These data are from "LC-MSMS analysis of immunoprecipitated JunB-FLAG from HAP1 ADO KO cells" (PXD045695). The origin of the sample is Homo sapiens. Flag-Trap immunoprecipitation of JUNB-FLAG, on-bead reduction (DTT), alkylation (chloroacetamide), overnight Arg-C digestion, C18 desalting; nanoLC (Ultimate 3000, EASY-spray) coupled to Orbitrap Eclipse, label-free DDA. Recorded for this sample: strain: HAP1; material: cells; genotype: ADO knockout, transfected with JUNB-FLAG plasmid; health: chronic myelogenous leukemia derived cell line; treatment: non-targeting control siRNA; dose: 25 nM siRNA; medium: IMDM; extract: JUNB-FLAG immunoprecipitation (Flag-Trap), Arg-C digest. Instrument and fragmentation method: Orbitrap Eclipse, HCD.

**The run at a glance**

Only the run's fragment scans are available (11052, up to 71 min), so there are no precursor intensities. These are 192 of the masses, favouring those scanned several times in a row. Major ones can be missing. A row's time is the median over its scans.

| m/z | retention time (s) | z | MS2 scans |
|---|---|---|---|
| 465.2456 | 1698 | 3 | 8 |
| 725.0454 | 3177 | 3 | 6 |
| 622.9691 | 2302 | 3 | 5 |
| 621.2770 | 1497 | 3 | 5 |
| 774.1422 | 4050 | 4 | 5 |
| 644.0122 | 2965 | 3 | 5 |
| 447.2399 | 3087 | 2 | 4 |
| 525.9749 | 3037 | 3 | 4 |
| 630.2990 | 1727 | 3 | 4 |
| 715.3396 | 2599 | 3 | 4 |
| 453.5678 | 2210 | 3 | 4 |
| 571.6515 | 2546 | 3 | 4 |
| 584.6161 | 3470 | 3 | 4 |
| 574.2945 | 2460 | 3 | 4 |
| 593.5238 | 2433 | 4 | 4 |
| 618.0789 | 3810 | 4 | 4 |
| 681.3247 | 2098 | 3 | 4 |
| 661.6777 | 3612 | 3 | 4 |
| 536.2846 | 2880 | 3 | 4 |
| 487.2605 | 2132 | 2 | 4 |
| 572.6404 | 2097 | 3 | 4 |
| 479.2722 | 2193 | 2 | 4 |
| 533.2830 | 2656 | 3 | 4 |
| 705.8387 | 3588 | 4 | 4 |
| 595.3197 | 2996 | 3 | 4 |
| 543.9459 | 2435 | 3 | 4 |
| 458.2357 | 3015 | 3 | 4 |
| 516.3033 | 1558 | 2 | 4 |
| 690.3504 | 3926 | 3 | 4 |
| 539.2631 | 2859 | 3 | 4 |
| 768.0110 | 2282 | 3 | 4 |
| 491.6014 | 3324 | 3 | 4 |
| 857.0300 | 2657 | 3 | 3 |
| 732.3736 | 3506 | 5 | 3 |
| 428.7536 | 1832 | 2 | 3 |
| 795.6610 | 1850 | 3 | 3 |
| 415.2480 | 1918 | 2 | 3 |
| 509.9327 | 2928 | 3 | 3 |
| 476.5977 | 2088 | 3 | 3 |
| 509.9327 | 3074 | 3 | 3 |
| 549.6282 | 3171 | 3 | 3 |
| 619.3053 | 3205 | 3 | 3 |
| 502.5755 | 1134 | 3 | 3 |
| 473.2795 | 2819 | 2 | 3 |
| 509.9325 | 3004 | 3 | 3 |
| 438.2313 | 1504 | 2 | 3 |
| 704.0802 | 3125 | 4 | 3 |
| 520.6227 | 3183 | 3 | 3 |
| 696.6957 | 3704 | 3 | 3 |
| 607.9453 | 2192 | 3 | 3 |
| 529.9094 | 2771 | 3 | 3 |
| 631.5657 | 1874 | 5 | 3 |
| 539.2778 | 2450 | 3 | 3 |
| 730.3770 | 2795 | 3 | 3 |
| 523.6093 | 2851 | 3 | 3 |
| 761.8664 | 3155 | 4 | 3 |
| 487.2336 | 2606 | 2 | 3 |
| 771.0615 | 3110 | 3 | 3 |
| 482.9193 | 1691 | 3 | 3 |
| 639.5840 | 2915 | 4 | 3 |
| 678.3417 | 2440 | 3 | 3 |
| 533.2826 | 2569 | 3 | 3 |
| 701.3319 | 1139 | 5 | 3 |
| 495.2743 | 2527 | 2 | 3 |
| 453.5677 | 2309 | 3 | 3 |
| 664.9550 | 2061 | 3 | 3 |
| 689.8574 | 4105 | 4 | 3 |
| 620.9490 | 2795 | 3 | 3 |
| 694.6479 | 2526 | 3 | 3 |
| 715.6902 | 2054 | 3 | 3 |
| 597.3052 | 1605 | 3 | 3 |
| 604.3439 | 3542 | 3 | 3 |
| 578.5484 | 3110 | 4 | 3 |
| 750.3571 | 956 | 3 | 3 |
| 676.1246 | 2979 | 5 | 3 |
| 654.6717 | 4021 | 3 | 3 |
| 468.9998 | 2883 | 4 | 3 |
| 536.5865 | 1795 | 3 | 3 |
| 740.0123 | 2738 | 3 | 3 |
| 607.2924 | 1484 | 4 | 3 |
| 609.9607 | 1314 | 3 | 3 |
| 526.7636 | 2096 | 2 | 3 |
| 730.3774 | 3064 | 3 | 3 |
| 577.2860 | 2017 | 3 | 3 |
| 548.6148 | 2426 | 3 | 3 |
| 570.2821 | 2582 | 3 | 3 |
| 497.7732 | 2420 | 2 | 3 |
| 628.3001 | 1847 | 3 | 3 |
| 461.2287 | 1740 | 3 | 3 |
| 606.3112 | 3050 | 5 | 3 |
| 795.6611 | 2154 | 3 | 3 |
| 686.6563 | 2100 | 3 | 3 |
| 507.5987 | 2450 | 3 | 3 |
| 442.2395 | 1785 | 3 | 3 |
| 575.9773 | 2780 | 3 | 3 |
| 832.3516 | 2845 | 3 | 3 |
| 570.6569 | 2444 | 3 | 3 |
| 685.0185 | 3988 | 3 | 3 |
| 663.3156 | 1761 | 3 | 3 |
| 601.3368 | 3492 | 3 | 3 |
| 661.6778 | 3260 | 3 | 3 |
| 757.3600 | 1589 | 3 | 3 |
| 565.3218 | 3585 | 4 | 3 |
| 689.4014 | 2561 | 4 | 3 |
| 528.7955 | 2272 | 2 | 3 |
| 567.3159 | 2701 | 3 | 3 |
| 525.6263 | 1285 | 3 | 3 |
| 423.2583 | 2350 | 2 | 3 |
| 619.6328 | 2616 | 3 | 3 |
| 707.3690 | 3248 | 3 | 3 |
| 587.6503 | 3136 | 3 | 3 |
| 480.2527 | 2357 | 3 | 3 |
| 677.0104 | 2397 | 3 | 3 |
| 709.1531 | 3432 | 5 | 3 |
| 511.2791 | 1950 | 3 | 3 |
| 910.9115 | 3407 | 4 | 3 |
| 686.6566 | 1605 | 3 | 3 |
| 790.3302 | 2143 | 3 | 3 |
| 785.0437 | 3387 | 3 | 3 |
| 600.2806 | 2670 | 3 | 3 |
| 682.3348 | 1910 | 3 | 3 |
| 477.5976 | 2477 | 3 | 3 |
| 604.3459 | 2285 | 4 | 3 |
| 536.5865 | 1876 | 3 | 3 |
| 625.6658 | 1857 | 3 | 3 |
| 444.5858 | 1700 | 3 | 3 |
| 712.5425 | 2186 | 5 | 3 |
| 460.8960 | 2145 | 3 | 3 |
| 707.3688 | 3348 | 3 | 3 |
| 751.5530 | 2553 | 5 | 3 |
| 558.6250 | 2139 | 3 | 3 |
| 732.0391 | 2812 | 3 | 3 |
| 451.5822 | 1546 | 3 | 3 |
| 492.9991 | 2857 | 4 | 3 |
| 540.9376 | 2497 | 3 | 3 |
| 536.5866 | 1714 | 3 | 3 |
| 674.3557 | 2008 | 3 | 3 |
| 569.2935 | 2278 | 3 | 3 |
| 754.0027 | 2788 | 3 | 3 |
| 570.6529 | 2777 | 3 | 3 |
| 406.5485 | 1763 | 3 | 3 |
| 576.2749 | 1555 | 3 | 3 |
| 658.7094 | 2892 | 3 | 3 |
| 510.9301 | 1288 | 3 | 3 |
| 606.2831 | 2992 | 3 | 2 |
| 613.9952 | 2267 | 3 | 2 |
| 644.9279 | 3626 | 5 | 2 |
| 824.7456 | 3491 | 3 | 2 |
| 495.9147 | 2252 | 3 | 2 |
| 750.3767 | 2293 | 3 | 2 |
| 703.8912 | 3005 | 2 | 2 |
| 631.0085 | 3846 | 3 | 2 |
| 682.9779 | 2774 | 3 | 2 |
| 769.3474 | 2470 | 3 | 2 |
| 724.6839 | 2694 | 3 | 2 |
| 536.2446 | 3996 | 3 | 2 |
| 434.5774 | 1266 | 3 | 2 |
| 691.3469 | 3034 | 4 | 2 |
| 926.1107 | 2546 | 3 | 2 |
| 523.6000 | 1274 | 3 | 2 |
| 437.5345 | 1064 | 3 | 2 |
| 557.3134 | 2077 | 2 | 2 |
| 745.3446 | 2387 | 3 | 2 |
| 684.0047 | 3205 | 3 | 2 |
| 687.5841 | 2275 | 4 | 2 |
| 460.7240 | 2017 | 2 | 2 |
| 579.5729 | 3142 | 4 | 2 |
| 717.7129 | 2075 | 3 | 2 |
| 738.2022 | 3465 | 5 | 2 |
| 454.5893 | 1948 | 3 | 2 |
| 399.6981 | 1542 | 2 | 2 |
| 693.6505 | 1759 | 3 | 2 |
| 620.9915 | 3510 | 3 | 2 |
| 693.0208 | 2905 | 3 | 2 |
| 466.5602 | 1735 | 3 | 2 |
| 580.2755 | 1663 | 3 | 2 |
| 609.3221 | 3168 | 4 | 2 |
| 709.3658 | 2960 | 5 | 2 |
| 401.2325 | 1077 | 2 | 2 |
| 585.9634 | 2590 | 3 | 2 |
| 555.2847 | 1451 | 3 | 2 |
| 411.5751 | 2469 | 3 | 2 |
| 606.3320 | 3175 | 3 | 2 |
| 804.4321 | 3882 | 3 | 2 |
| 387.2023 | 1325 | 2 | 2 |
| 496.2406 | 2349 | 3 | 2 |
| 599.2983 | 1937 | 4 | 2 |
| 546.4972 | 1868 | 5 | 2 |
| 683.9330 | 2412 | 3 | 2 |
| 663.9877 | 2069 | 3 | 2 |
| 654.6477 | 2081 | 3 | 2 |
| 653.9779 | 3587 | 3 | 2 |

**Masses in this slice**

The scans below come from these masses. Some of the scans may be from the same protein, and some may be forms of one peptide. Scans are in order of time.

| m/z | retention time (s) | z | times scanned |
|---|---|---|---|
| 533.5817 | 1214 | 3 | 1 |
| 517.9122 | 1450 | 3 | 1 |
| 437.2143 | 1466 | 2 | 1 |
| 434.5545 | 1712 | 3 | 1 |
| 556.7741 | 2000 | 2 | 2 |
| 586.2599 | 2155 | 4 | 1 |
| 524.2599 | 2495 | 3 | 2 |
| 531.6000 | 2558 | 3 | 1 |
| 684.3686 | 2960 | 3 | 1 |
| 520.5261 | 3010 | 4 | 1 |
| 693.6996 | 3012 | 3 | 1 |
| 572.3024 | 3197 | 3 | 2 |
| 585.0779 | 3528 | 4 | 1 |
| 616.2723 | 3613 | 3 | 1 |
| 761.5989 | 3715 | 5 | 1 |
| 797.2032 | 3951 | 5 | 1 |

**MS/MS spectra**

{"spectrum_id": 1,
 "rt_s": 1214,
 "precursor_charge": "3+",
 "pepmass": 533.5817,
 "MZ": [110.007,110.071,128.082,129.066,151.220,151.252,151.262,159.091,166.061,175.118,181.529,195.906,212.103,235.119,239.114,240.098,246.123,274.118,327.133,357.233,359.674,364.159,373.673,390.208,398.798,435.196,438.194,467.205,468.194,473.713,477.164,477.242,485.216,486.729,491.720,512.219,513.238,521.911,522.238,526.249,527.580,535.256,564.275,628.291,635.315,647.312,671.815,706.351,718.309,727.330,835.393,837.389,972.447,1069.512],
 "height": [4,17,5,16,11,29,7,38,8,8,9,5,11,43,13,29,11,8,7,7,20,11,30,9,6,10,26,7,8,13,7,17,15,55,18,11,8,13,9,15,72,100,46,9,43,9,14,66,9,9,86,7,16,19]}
First choice: QQSWPHEAASSSQR (high, 99%)
Source protein: Bone morphogenetic protein 6 (BMP6, P22004)
Ion assignments: 175.118 -> y1 +R | 390.208 -> y3 +SQ | 477.242 -> y4 +S | 564.275 -> y5 +S | 635.315 -> y6 +A | 706.351 -> y7 +A | 835.393 -> y8 +E | 972.447 -> y9 +H | 486.729 -> y9(2+) | 1069.512 -> y10 +P | 535.256 -> y10(2+) | 628.291 -> y11(2+) +W | 671.815 -> y12(2+) +S | 526.249 -> y10-H2O(2+) | 727.330 -> y13-NH3(2+) | 239.114 -> b2-H2O | 240.098 -> b2-NH3 | 327.133 -> b3-NH3 | 512.219 -> b4-H2O | 373.673 -> b6-H2O(2+) | 438.194 -> b7-H2O(2+) | 473.713 -> b8-H2O(2+) | 527.580 -> parent-H2O(3+) | 235.119 -> PH internal | 246.123 -> SW-CO internal | 274.118 -> SW internal | 364.159 -> PHE internal | 110.071 -> immonium H | 159.091 -> immonium W

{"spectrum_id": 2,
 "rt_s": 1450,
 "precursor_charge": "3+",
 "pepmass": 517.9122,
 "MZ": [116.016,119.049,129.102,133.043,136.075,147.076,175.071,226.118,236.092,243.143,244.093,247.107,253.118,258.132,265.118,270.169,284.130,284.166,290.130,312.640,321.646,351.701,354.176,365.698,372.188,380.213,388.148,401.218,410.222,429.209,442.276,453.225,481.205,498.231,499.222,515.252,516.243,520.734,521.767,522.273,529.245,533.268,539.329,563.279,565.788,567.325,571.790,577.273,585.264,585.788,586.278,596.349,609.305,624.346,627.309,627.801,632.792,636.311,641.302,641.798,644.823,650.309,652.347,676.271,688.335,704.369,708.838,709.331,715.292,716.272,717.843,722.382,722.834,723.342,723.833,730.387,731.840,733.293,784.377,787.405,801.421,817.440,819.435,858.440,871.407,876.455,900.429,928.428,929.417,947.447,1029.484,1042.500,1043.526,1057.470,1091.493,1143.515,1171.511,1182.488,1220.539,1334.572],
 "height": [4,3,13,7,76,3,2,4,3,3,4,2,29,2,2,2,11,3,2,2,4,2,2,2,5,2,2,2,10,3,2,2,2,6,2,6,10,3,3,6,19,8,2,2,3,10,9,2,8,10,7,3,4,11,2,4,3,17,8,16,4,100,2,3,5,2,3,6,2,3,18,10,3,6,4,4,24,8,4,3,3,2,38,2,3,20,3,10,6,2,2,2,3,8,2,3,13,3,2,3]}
First choice: KNEGSC(cam)GPARIEYA (high, 99%)
Source protein: StAR-related lipid transfer protein 7, mitochondrial (STARD7, Q9NQZ5)
Ion assignments: 253.118 -> y2 +YA | 722.382 -> y6 | 819.435 -> y7 +P | 410.222 -> y7(2+) | 876.455 -> y8 +G | 243.143 -> b2 +KN | 372.188 -> b3 +E | 429.209 -> b4 +G | 516.243 -> b5 +S | 676.271 -> b6 +C(cam) | 733.293 -> b7 +G | 529.245 -> b10(2+) +PAR | 585.788 -> b11(2+) +I | 650.309 -> b12(2+) +E | 731.840 -> b13(2+) +Y | 704.369 -> y6-H2O | 801.421 -> y7-H2O | 401.218 -> y7-H2O(2+) | 858.440 -> y8-H2O | 226.118 -> b2-NH3 | 354.176 -> b3-H2O | 498.231 -> b5-H2O | 716.272 -> b7-NH3 | 520.734 -> b10-NH3(2+) | 577.273 -> b11-NH3(2+) | 641.302 -> b12-H2O(2+) | 641.798 -> b12-NH3(2+) | 722.834 -> b13-H2O(2+) | 244.093 -> NE internal | 388.148 -> NEGS internal | 567.325 -> PARIE internal | 730.387 -> PARIEY internal | 133.043 -> immonium C(cam) | 136.075 -> immonium Y

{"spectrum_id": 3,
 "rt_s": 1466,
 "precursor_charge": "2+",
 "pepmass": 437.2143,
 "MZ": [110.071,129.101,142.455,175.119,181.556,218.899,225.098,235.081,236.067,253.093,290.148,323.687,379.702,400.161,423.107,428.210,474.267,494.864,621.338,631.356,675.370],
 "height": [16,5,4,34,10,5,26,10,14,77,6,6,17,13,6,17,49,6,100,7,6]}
First choice: DHFALDR (high, 99%)
Source protein: E3 ubiquitin-protein ligase XIAP (XIAP, P98170)
Ion assignments: 175.119 -> y1 +R | 290.148 -> y2 +D | 474.267 -> y4 +AL | 621.338 -> y5 +F | 379.702 -> y6(2+) +H | 253.093 -> b2 +DH | 400.161 -> b3 +F | 235.081 -> b2-H2O | 225.098 -> a2 | 428.210 -> parent-H2O(2+) | 110.071 -> immonium H

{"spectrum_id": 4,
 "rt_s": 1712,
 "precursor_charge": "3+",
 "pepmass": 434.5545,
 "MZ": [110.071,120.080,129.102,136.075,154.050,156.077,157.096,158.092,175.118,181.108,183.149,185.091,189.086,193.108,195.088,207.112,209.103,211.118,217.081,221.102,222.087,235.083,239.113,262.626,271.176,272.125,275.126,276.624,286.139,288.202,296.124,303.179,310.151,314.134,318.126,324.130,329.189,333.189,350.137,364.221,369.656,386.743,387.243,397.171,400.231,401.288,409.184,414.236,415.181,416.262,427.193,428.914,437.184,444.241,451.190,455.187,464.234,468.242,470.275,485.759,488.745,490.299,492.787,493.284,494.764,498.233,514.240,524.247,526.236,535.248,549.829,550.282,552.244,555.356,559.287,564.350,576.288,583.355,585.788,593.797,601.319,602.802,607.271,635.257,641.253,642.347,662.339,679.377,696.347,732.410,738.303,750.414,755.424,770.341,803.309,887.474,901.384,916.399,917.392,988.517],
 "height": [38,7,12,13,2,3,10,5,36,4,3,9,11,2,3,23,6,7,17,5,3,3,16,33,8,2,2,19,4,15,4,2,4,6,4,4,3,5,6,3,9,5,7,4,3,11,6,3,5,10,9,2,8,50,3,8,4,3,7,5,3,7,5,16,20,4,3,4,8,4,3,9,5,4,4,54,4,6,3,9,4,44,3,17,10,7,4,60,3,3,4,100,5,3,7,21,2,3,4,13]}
First choice: PSETHADYLLR (high, 99%)
Source protein: E3 ubiquitin-protein ligase XIAP (XIAP, P98170)
Ion assignments: 175.118 -> y1 +R | 288.202 -> y2 +L | 401.288 -> y3 +L | 564.350 -> y4 +Y | 679.377 -> y5 +D | 750.414 -> y6 +A | 887.474 -> y7 +H | 444.241 -> y7(2+) | 988.517 -> y8 +T | 494.764 -> y8(2+) | 559.287 -> y9(2+) +E | 602.802 -> y10(2+) +S | 185.091 -> b2 +PS | 314.134 -> b3 +E | 415.181 -> b4 +T | 552.244 -> b5 +H | 276.624 -> b5(2+) | 738.303 -> b7 +AD | 369.656 -> b7(2+) | 451.190 -> b8(2+) +Y | 158.092 -> y1-NH3 | 271.176 -> y2-NH3 | 732.410 -> y6-H2O | 485.759 -> y8-H2O(2+) | 550.282 -> y9-H2O(2+) | 593.797 -> y10-H2O(2+) | 296.124 -> b3-H2O | 397.171 -> b4-H2O | 157.096 -> a2 | 286.139 -> a3 | 524.247 -> a5 | 181.108 -> HA-CO internal | 189.086 -> SE-CO internal | 209.103 -> HA internal | 211.118 -> TH-CO internal | 217.081 -> SE internal | 221.102 -> TH-H2O internal | 239.113 -> TH internal | 310.151 -> THA internal | 324.130 -> HAD internal | 350.137 -> ADY internal | 455.187 -> SETH internal | 110.071 -> immonium H | 136.075 -> immonium Y

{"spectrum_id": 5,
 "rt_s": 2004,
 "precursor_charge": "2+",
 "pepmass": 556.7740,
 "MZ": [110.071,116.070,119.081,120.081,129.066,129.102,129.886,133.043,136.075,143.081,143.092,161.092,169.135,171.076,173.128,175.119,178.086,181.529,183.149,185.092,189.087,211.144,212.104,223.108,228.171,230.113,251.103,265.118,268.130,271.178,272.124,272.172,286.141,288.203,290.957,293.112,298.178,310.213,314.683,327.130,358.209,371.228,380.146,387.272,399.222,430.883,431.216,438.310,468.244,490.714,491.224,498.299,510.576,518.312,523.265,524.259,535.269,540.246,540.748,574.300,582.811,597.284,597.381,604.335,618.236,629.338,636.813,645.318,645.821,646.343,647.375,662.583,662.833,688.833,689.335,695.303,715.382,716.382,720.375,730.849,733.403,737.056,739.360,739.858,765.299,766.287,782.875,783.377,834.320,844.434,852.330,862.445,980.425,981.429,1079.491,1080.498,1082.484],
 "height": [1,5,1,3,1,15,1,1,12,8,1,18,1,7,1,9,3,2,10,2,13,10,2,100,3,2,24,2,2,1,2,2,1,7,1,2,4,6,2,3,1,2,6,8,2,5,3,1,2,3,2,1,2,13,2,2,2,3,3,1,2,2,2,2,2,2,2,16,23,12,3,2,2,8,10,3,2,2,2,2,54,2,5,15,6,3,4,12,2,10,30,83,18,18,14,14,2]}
First choice: SYESQMVIR (high, 99%)
Source protein: StAR-related lipid transfer protein 7, mitochondrial (STARD7, Q9NQZ5)
Ion assignments: 175.119 -> y1 +R | 288.203 -> y2 +I | 387.272 -> y3 +V | 518.312 -> y4 +M | 733.403 -> y6 +SQ | 862.445 -> y7 +E | 251.103 -> b2 +SY | 380.146 -> b3 +E | 271.178 -> y2-NH3 | 629.338 -> y5-NH3 | 716.382 -> y6-NH3 | 844.434 -> y7-H2O | 223.108 -> a2 | 265.118 -> YE-CO internal | 293.112 -> YE internal | 136.075 -> immonium Y

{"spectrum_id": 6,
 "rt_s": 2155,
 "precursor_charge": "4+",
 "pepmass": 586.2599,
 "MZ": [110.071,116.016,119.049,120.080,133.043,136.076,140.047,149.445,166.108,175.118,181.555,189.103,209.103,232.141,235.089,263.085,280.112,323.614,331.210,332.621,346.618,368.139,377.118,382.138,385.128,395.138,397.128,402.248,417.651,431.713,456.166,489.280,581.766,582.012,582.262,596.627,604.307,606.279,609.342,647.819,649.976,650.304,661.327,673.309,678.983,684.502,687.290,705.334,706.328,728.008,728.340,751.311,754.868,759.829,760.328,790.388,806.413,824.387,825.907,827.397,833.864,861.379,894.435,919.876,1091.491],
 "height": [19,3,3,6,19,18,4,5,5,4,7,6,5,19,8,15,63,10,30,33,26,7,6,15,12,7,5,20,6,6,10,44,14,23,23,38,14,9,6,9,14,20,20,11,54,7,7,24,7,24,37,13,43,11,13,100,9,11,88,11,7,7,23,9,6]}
First choice: C(cam)FSC(cam)HAAVDRWQYGDSAVGR (high, 99%)
Source protein: E3 ubiquitin-protein ligase XIAP (XIAP, P98170)
Ion assignments: 175.118 -> y1 +R | 232.141 -> y2 +G | 331.210 -> y3 +V | 166.108 -> y3(2+) | 402.248 -> y4 +A | 489.280 -> y5 +S | 604.307 -> y6 +D | 661.327 -> y7 +G | 824.387 -> y8 +Y | 647.819 -> y11(2+) +RWQ | 705.334 -> y12(2+) +D | 754.868 -> y13(2+) +V | 790.388 -> y14(2+) +A | 825.907 -> y15(2+) +A | 894.435 -> y16(2+) +H | 596.627 -> y16(3+) | 649.976 -> y17(3+) +C(cam) | 678.983 -> y18(3+) +S | 1091.491 -> y19(2+) +F | 728.008 -> y19(3+) | 395.138 -> b3 +C(cam)FS | 346.618 -> b5(2+) +C(cam)H | 382.138 -> b6(2+) +A | 417.651 -> b7(2+) +A | 759.829 -> b12(2+) | 687.290 -> b11-NH3(2+) | 751.311 -> b12-NH3(2+) | 133.043 -> a1 | 280.112 -> a2 | 581.766 -> parent-H2O(4+) | 582.012 -> parent-NH3(4+) | 209.103 -> HA internal | 385.128 -> SC(cam)H internal | 456.166 -> SC(cam)HA internal | 110.071 -> immonium H | 120.080 -> immonium F | 136.076 -> immonium Y | 582.262 -> parent-NH3(4+) isotope | 650.304 -> y17(3+) isotope | 728.340 -> y19(3+) isotope | 760.328 -> b12(2+) isotope

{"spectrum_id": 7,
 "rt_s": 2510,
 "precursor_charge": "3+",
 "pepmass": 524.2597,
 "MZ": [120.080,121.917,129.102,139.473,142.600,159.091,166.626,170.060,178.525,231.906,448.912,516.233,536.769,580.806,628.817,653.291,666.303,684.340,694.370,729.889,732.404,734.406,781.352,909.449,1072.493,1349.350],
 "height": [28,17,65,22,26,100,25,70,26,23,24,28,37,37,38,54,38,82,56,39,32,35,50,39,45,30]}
First choice: WQAIYKQFDTDR (fairly high, 90%)
Source protein: Calpain small subunit 1 (CAPNS1, P04632)
Ion assignments: 653.291 -> y5 | 781.352 -> y6 +Q | 909.449 -> y7 +K | 1072.493 -> y8 +Y | 628.817 -> y10(2+) +AI | 684.340 -> y11-NH3(2+) | 120.080 -> immonium F | 159.091 -> immonium W

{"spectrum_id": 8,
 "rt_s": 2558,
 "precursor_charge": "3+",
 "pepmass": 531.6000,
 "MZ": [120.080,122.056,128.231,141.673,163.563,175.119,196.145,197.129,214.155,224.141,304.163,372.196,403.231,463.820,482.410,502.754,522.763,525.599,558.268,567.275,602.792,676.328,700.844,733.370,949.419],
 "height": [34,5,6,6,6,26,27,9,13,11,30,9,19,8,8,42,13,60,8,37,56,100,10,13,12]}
First choice: QLFAEMRAQDLDR (high, 99%)
Source protein: Dystrobrevin alpha (DTNA, Q9Y4J8)
Ion assignments: 175.119 -> y1 +R | 403.231 -> y3 +LD | 502.754 -> y8(2+) | 567.275 -> y9(2+) +E | 602.792 -> y10(2+) +A | 676.328 -> y11(2+) +F | 558.268 -> y9-H2O(2+) | 224.141 -> b2-H2O | 372.196 -> b3-NH3 | 700.844 -> b12-H2O(2+) | 214.155 -> a2 | 525.599 -> parent-H2O(3+) | 120.080 -> immonium F

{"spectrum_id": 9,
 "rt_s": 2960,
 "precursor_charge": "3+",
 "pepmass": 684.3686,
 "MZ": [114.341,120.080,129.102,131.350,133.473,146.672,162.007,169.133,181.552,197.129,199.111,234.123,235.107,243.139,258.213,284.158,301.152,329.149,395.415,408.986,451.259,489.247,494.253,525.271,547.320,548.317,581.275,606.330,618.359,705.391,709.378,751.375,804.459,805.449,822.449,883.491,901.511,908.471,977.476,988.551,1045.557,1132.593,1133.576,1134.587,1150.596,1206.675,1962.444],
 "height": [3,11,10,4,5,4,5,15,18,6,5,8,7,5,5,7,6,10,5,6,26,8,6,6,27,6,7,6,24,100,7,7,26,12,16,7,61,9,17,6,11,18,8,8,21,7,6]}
First choice: LKTFANFPSGSPVSASTLAR (fairly high, 90%)
Source protein: E3 ubiquitin-protein ligase XIAP (XIAP, P98170)
Ion assignments: 547.320 -> y5 | 618.359 -> y6 +A | 705.391 -> y7 +S | 804.459 -> y8 +V | 901.511 -> y9 +P | 451.259 -> y9(2+) | 988.551 -> y10 +S | 1045.557 -> y11 +G | 1132.593 -> y12 +S | 822.449 -> b7 | 1150.596 -> b11 | 169.133 -> PV-CO internal | 197.129 -> PV internal | 284.158 -> SPV internal | 329.149 -> PSGS internal | 525.271 -> PSGSPV internal | 120.080 -> immonium F

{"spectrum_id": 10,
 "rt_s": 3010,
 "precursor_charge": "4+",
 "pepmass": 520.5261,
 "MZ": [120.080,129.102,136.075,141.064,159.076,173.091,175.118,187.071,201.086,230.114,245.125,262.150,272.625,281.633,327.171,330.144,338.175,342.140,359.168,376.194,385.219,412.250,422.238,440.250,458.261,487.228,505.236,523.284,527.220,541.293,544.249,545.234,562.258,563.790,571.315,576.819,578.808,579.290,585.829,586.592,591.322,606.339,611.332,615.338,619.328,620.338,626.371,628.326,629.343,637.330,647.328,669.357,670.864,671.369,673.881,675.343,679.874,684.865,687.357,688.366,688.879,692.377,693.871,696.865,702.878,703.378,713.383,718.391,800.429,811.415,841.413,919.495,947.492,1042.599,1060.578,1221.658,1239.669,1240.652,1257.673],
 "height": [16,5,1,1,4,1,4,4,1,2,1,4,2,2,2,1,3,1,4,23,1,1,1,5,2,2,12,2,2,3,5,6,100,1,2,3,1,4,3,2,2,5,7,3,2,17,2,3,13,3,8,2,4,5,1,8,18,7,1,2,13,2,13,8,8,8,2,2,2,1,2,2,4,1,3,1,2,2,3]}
First choice: ESKLTQVLRDSFIGENSR (high, 99%)
Source protein: Kinesin-like protein KIF2C (KIF2C, Q99661)
Ion assignments: 175.118 -> y1 +R | 262.150 -> y2 +S | 376.194 -> y3 +N | 505.236 -> y4 +E | 562.258 -> y5 +G | 281.633 -> y5(2+) | 675.343 -> y6 +I | 338.175 -> y6(2+) | 647.328 -> y11(2+) | 696.865 -> y12(2+) +V | 811.415 -> y14(2+) +TQ | 173.091 -> b3(2+) +ESK | 458.261 -> b4 +L | 585.829 -> b10(2+) | 1257.673 -> b11 +S | 629.343 -> b11(2+) | 702.878 -> b12(2+) +F | 245.125 -> y2-NH3 | 359.168 -> y3-NH3 | 487.228 -> y4-H2O | 544.249 -> y5-H2O | 545.234 -> y5-NH3 | 272.625 -> y5-H2O(2+) | 440.250 -> b4-H2O | 541.293 -> b5-H2O | 669.357 -> b6-H2O | 576.819 -> b10-H2O(2+) | 1239.669 -> b11-H2O | 1240.652 -> b11-NH3 | 620.338 -> b11-H2O(2+) | 693.871 -> b12-H2O(2+) | 159.076 -> GE-CO internal | 187.071 -> GE internal | 230.114 -> TQ internal | 385.219 -> LRD internal | 120.080 -> immonium F | 703.378 -> b12(2+) isotope

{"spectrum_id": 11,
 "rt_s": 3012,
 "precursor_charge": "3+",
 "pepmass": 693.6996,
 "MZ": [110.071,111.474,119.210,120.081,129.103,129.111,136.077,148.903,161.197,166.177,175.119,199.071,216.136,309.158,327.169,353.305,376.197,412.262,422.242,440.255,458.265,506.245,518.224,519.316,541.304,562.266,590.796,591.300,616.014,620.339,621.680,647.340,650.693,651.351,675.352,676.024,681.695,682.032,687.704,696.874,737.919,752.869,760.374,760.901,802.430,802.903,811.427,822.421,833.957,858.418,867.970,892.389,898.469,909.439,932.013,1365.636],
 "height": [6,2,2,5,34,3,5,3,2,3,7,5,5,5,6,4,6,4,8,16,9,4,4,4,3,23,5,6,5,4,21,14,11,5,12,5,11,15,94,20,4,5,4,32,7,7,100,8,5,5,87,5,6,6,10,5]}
The same neutral mass as scan 10, in a different charge state and at about the same time. Recurring here: that scan's b4, y1, y3, y5, y6, y11(2+), y12(2+) and y14(2+).
First choice: ESKLTQVLRDSFIGENSR (high, 99%)
Source protein: Kinesin-like protein KIF2C (KIF2C, Q99661)
Ion assignments: 175.119 -> y1 +R | 376.197 -> y3 +NS | 562.266 -> y5 +GE | 675.352 -> y6 +I | 822.421 -> y7 +F | 909.439 -> y8 +S | 590.796 -> y10(2+) +RD | 647.340 -> y11(2+) +L | 696.874 -> y12(2+) +V | 760.901 -> y13(2+) +Q | 811.427 -> y14(2+) +T | 867.970 -> y15(2+) +L | 932.013 -> y16(2+) +K | 621.680 -> y16(3+) | 650.693 -> y17(3+) +S | 458.265 -> b4 | 802.430 -> y14-H2O(2+) | 802.903 -> y14-NH3(2+) | 199.071 -> b2-H2O | 327.169 -> b3-H2O | 440.255 -> b4-H2O | 541.304 -> b5-H2O | 519.316 -> b9-H2O(2+) | 620.339 -> b11-H2O(2+) | 687.704 -> parent-H2O(3+) | 216.136 -> SK internal | 506.245 -> RDSF internal | 120.081 -> immonium F | 591.300 -> y10(2+) isotope

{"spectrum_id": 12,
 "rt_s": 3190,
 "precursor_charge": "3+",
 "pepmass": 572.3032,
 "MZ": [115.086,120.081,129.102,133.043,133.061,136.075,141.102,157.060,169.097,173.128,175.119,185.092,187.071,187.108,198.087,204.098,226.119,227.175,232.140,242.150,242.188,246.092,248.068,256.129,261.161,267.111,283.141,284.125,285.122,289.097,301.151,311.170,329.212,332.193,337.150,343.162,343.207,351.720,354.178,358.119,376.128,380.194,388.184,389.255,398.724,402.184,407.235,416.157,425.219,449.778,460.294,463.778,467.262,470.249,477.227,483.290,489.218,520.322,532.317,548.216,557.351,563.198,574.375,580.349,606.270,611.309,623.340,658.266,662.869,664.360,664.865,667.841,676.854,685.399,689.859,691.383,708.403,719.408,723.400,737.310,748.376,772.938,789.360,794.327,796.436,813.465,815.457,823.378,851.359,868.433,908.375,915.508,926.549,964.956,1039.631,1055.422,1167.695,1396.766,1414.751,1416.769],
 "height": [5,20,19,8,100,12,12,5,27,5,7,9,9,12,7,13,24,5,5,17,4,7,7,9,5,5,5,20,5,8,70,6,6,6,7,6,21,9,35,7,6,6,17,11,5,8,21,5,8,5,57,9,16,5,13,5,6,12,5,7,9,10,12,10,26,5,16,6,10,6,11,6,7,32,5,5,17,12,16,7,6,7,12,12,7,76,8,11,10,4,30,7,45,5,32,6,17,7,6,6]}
First choice: KLFAPQQILQC(cam)SPAN (high, 99%)
Source protein: Thymidine kinase, cytosolic (TK1, P04183)
Ion assignments: 133.061 -> y1 +N | 204.098 -> y2 +A | 301.151 -> y3 +P | 388.184 -> y4 +S | 548.216 -> y5 +C(cam) | 789.360 -> y7 +LQ | 242.188 -> b2 +KL | 389.255 -> b3 +F | 460.294 -> b4 +A | 557.351 -> b5 +P | 685.399 -> b6 +Q | 343.207 -> b6(2+) | 813.465 -> b7 +Q | 407.235 -> b7(2+) | 926.549 -> b8 +I | 463.778 -> b8(2+) | 1039.631 -> b9 +L | 520.322 -> b9(2+) | 1167.695 -> b10 +Q | 664.360 -> b11(2+) +C(cam) | 1414.751 -> b12 +S | 187.071 -> y2-NH3 | 283.141 -> y3-H2O | 284.125 -> y3-NH3 | 658.266 -> y6-H2O | 796.436 -> b7-NH3 | 398.724 -> b7-NH3(2+) | 141.102 -> AP-CO internal | 169.097 -> AP internal | 185.092 -> SP internal | 226.119 -> PQ internal | 227.175 -> IL internal | 242.150 -> QI internal | 248.068 -> C(cam)S internal | 256.129 -> SPA internal | 261.161 -> LF internal | 289.097 -> QC(cam) internal | 354.178 -> PQQ internal | 358.119 -> QC(cam)S-H2O internal | 376.128 -> QC(cam)S internal | 402.184 -> LQC(cam) internal | 425.219 -> APQQ internal | 467.262 -> PQQI internal | 483.290 -> QQIL internal | 489.218 -> LQC(cam)S internal | 580.349 -> PQQIL internal | 708.403 -> PQQILQ internal | 120.081 -> immonium F | 133.043 -> immonium C(cam)

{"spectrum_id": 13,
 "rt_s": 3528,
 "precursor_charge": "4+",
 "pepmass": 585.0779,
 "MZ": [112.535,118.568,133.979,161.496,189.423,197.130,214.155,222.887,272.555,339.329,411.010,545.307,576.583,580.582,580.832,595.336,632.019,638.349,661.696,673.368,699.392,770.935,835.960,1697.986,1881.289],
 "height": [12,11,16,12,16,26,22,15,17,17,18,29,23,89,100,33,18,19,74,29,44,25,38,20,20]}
First choice: QLIAELENKNREILQEIQR (fairly high, 90%)
Source protein: Dystrobrevin alpha (DTNA, Q9Y4J8) (or a close relative)
Ion assignments: 545.307 -> y4 | 673.368 -> y5 +Q | 770.935 -> y12(2+) | 661.696 -> y16(3+) | 699.392 -> y17(3+) +I | 214.155 -> a2 | 580.582 -> parent-H2O(4+) | 580.832 -> parent-H2O(4+) isotope

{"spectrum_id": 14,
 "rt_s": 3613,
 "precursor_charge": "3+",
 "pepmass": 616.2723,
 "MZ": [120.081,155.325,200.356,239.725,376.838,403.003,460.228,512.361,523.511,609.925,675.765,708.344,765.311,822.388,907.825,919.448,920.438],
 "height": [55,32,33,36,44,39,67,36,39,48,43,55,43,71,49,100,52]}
First choice: AQEYDSSFPNWEFAR (low, 60%)
Source protein: Kinesin-like protein KIF2C (KIF2C, Q99661), if the peptide is right
Ion assignments: 708.344 -> y5 | 822.388 -> y6 +N | 919.448 -> y7 +P | 460.228 -> y7(2+) | 120.081 -> immonium F

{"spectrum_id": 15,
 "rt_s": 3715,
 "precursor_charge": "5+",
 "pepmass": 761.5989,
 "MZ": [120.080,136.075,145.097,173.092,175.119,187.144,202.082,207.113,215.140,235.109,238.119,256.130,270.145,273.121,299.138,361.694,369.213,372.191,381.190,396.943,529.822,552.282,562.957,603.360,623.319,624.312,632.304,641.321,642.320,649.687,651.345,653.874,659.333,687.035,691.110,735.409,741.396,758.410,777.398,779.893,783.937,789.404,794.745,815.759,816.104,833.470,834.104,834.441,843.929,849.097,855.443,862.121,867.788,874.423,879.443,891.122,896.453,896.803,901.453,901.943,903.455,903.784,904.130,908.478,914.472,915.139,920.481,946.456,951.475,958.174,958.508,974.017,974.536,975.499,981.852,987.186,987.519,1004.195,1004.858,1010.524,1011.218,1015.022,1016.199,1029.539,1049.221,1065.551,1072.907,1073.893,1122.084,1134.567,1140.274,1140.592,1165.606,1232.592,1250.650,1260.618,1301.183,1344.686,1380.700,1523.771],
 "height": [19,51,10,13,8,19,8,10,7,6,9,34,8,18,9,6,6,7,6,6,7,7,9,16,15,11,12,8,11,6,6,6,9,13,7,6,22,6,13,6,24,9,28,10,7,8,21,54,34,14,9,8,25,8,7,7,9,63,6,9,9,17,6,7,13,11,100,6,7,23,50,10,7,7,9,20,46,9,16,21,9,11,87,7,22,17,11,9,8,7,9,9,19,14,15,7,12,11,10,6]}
First choice: ATTLSNAVSSLASTGLSLTKVDEREKQAALEEEQAR (high, 99%)
Source protein: Phosphatidylinositol-binding clathrin assembly protein (PICALM, Q13492)
Ion assignments: 175.119 -> y1 +R | 632.304 -> y5 | 874.423 -> y7 +LE | 843.929 -> y14(2+) | 562.957 -> y14(3+) | 901.453 -> y15(2+) +D | 1015.022 -> y17(2+) +KV | 1065.551 -> y18(2+) +T | 1122.084 -> y19(2+) +L | 1165.606 -> y20(2+) +S | 777.398 -> y20(3+) | 1250.650 -> y22(2+) +GL | 834.104 -> y22(3+) | 1301.183 -> y23(2+) +T | 867.788 -> y23(3+) | 1344.686 -> y24(2+) +S | 896.803 -> y24(3+) | 920.481 -> y25(3+) +A | 958.174 -> y26(3+) +L | 987.186 -> y27(3+) +S | 1523.771 -> y28(2+) +S | 1016.199 -> y28(3+) | 1049.221 -> y29(3+) +V | 1072.907 -> y30(3+) +A | 173.092 -> b2 +AT | 659.333 -> b7 | 758.410 -> b8 +V | 256.130 -> b3-H2O | 369.213 -> b4-H2O | 641.321 -> b7-H2O | 642.320 -> b7-NH3 | 914.472 -> b10-H2O | 145.097 -> a2 | 187.144 -> TL-CO internal | 202.082 -> SN internal | 215.140 -> TL internal | 273.121 -> SNA internal | 372.191 -> SNAV internal | 834.441 -> y22(3+) isotope | 958.508 -> y26(3+) isotope | 987.519 -> y27(3+) isotope

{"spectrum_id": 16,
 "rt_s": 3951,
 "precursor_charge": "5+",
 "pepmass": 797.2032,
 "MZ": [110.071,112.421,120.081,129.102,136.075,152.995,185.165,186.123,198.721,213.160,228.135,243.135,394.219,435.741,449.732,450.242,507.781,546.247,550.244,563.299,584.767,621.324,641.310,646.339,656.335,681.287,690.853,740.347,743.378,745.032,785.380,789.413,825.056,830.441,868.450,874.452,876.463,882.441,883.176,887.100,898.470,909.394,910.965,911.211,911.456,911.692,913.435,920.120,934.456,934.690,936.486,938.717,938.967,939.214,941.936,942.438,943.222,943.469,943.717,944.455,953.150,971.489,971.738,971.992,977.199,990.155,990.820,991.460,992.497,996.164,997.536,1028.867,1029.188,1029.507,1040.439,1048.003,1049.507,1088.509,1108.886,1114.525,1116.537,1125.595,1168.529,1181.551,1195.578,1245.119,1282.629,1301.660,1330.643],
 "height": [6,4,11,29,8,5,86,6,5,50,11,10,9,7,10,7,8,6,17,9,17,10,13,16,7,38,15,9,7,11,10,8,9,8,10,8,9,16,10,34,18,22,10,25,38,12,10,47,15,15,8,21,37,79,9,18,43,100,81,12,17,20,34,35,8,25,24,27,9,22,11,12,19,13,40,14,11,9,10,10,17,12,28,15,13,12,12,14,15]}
First choice: VLEDGKQQVQVVGLQEHLVNSADDVIKMIDMGSAC(cam)R (fairly high, 90%)
Source protein: Kinesin-like protein KIF2C (KIF2C, Q99661)
Ion assignments: 550.244 -> y5 | 681.287 -> y6 +M | 909.394 -> y8 +ID | 1040.439 -> y9 +M | 1168.529 -> y10 +K | 584.767 -> y10(2+) | 641.310 -> y11(2+) +I | 690.853 -> y12(2+) +V | 941.936 -> y17(2+) | 991.460 -> y18(2+) +V | 1048.003 -> y19(2+) +L | 1116.537 -> y20(2+) +H | 887.100 -> y24(3+) | 920.120 -> y25(3+) +V | 953.150 -> y26(3+) +V | 1028.867 -> y28(3+) +VQ | 213.160 -> b2 +VL | 898.470 -> b8 | 449.732 -> b8(2+) | 997.536 -> b9 +V | 1125.595 -> b10 +Q | 563.299 -> b10(2+) | 1301.660 -> b24(2+) | 185.165 -> a2 | 110.071 -> immonium H | 942.438 -> y17(2+) isotope

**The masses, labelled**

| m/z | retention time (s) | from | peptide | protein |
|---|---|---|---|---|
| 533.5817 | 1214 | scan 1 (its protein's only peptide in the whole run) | QQSWPHEAASSSQR | BMP6 (rests on one peptide) |
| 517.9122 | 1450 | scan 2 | KNEGSC(cam)GPARIEYA | STARD7 |
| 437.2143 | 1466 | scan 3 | DHFALDR | XIAP |
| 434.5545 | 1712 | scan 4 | PSETHADYLLR | XIAP |
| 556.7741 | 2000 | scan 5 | SYESQMVIR | STARD7 |
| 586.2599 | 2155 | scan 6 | C(cam)FSC(cam)HAAVDRWQYGDSAVGR | XIAP |
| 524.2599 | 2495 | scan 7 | WQAIYKQFDTDR | CAPNS1 |
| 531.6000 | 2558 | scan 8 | QLFAEMRAQDLDR | DTNA |
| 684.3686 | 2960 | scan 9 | LKTFANFPSGSPVSASTLAR | XIAP |
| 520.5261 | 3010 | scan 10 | ESKLTQVLRDSFIGENSR | KIF2C |
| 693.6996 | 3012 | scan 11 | ESKLTQVLRDSFIGENSR | KIF2C |
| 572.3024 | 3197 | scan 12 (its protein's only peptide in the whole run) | KLFAPQQILQC(cam)SPAN | TK1 (rests on one peptide) |
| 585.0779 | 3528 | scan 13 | QLIAELENKNREILQEIQR | DTNA (or a close relative) |
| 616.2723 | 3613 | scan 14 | AQEYDSSFPNWEFAR (uncertain) | KIF2C, if the peptide is right |
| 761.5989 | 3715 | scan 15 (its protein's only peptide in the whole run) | ATTLSNAVSSLASTGLSLTKVDEREKQAALEEEQAR | PICALM (rests on one peptide) |
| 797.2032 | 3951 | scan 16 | VLEDGKQQVQVVGLQEHLVNSADDVIKMIDMGSAC(cam)R | KIF2C |

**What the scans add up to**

- Scans 2 and 5: 2 peptides of StAR-related lipid transfer protein 7, mitochondrial (STARD7, Q9NQZ5). These scans cover residues 266-274 and 357-370 of its 370 residues.
- Scans 3, 4, 6 and 9: 4 peptides of E3 ubiquitin-protein ligase XIAP (XIAP, P98170). These scans cover residues 30-49, 63-82 and 125-142 of its 497 residues.
- Scans 8 and 13: 2 peptides of Dystrobrevin alpha (DTNA, Q9Y4J8). These scans cover residues 17-29 and 474-492 of its 743 residues. 1 of the peptides could also come from a close relative.
- Scans 10, 11 and 16: 2 peptides of Kinesin-like protein KIF2C (KIF2C, Q99661). These scans cover residues 421-456 and 541-558 of its 725 residues. Scan 14 may belong here too.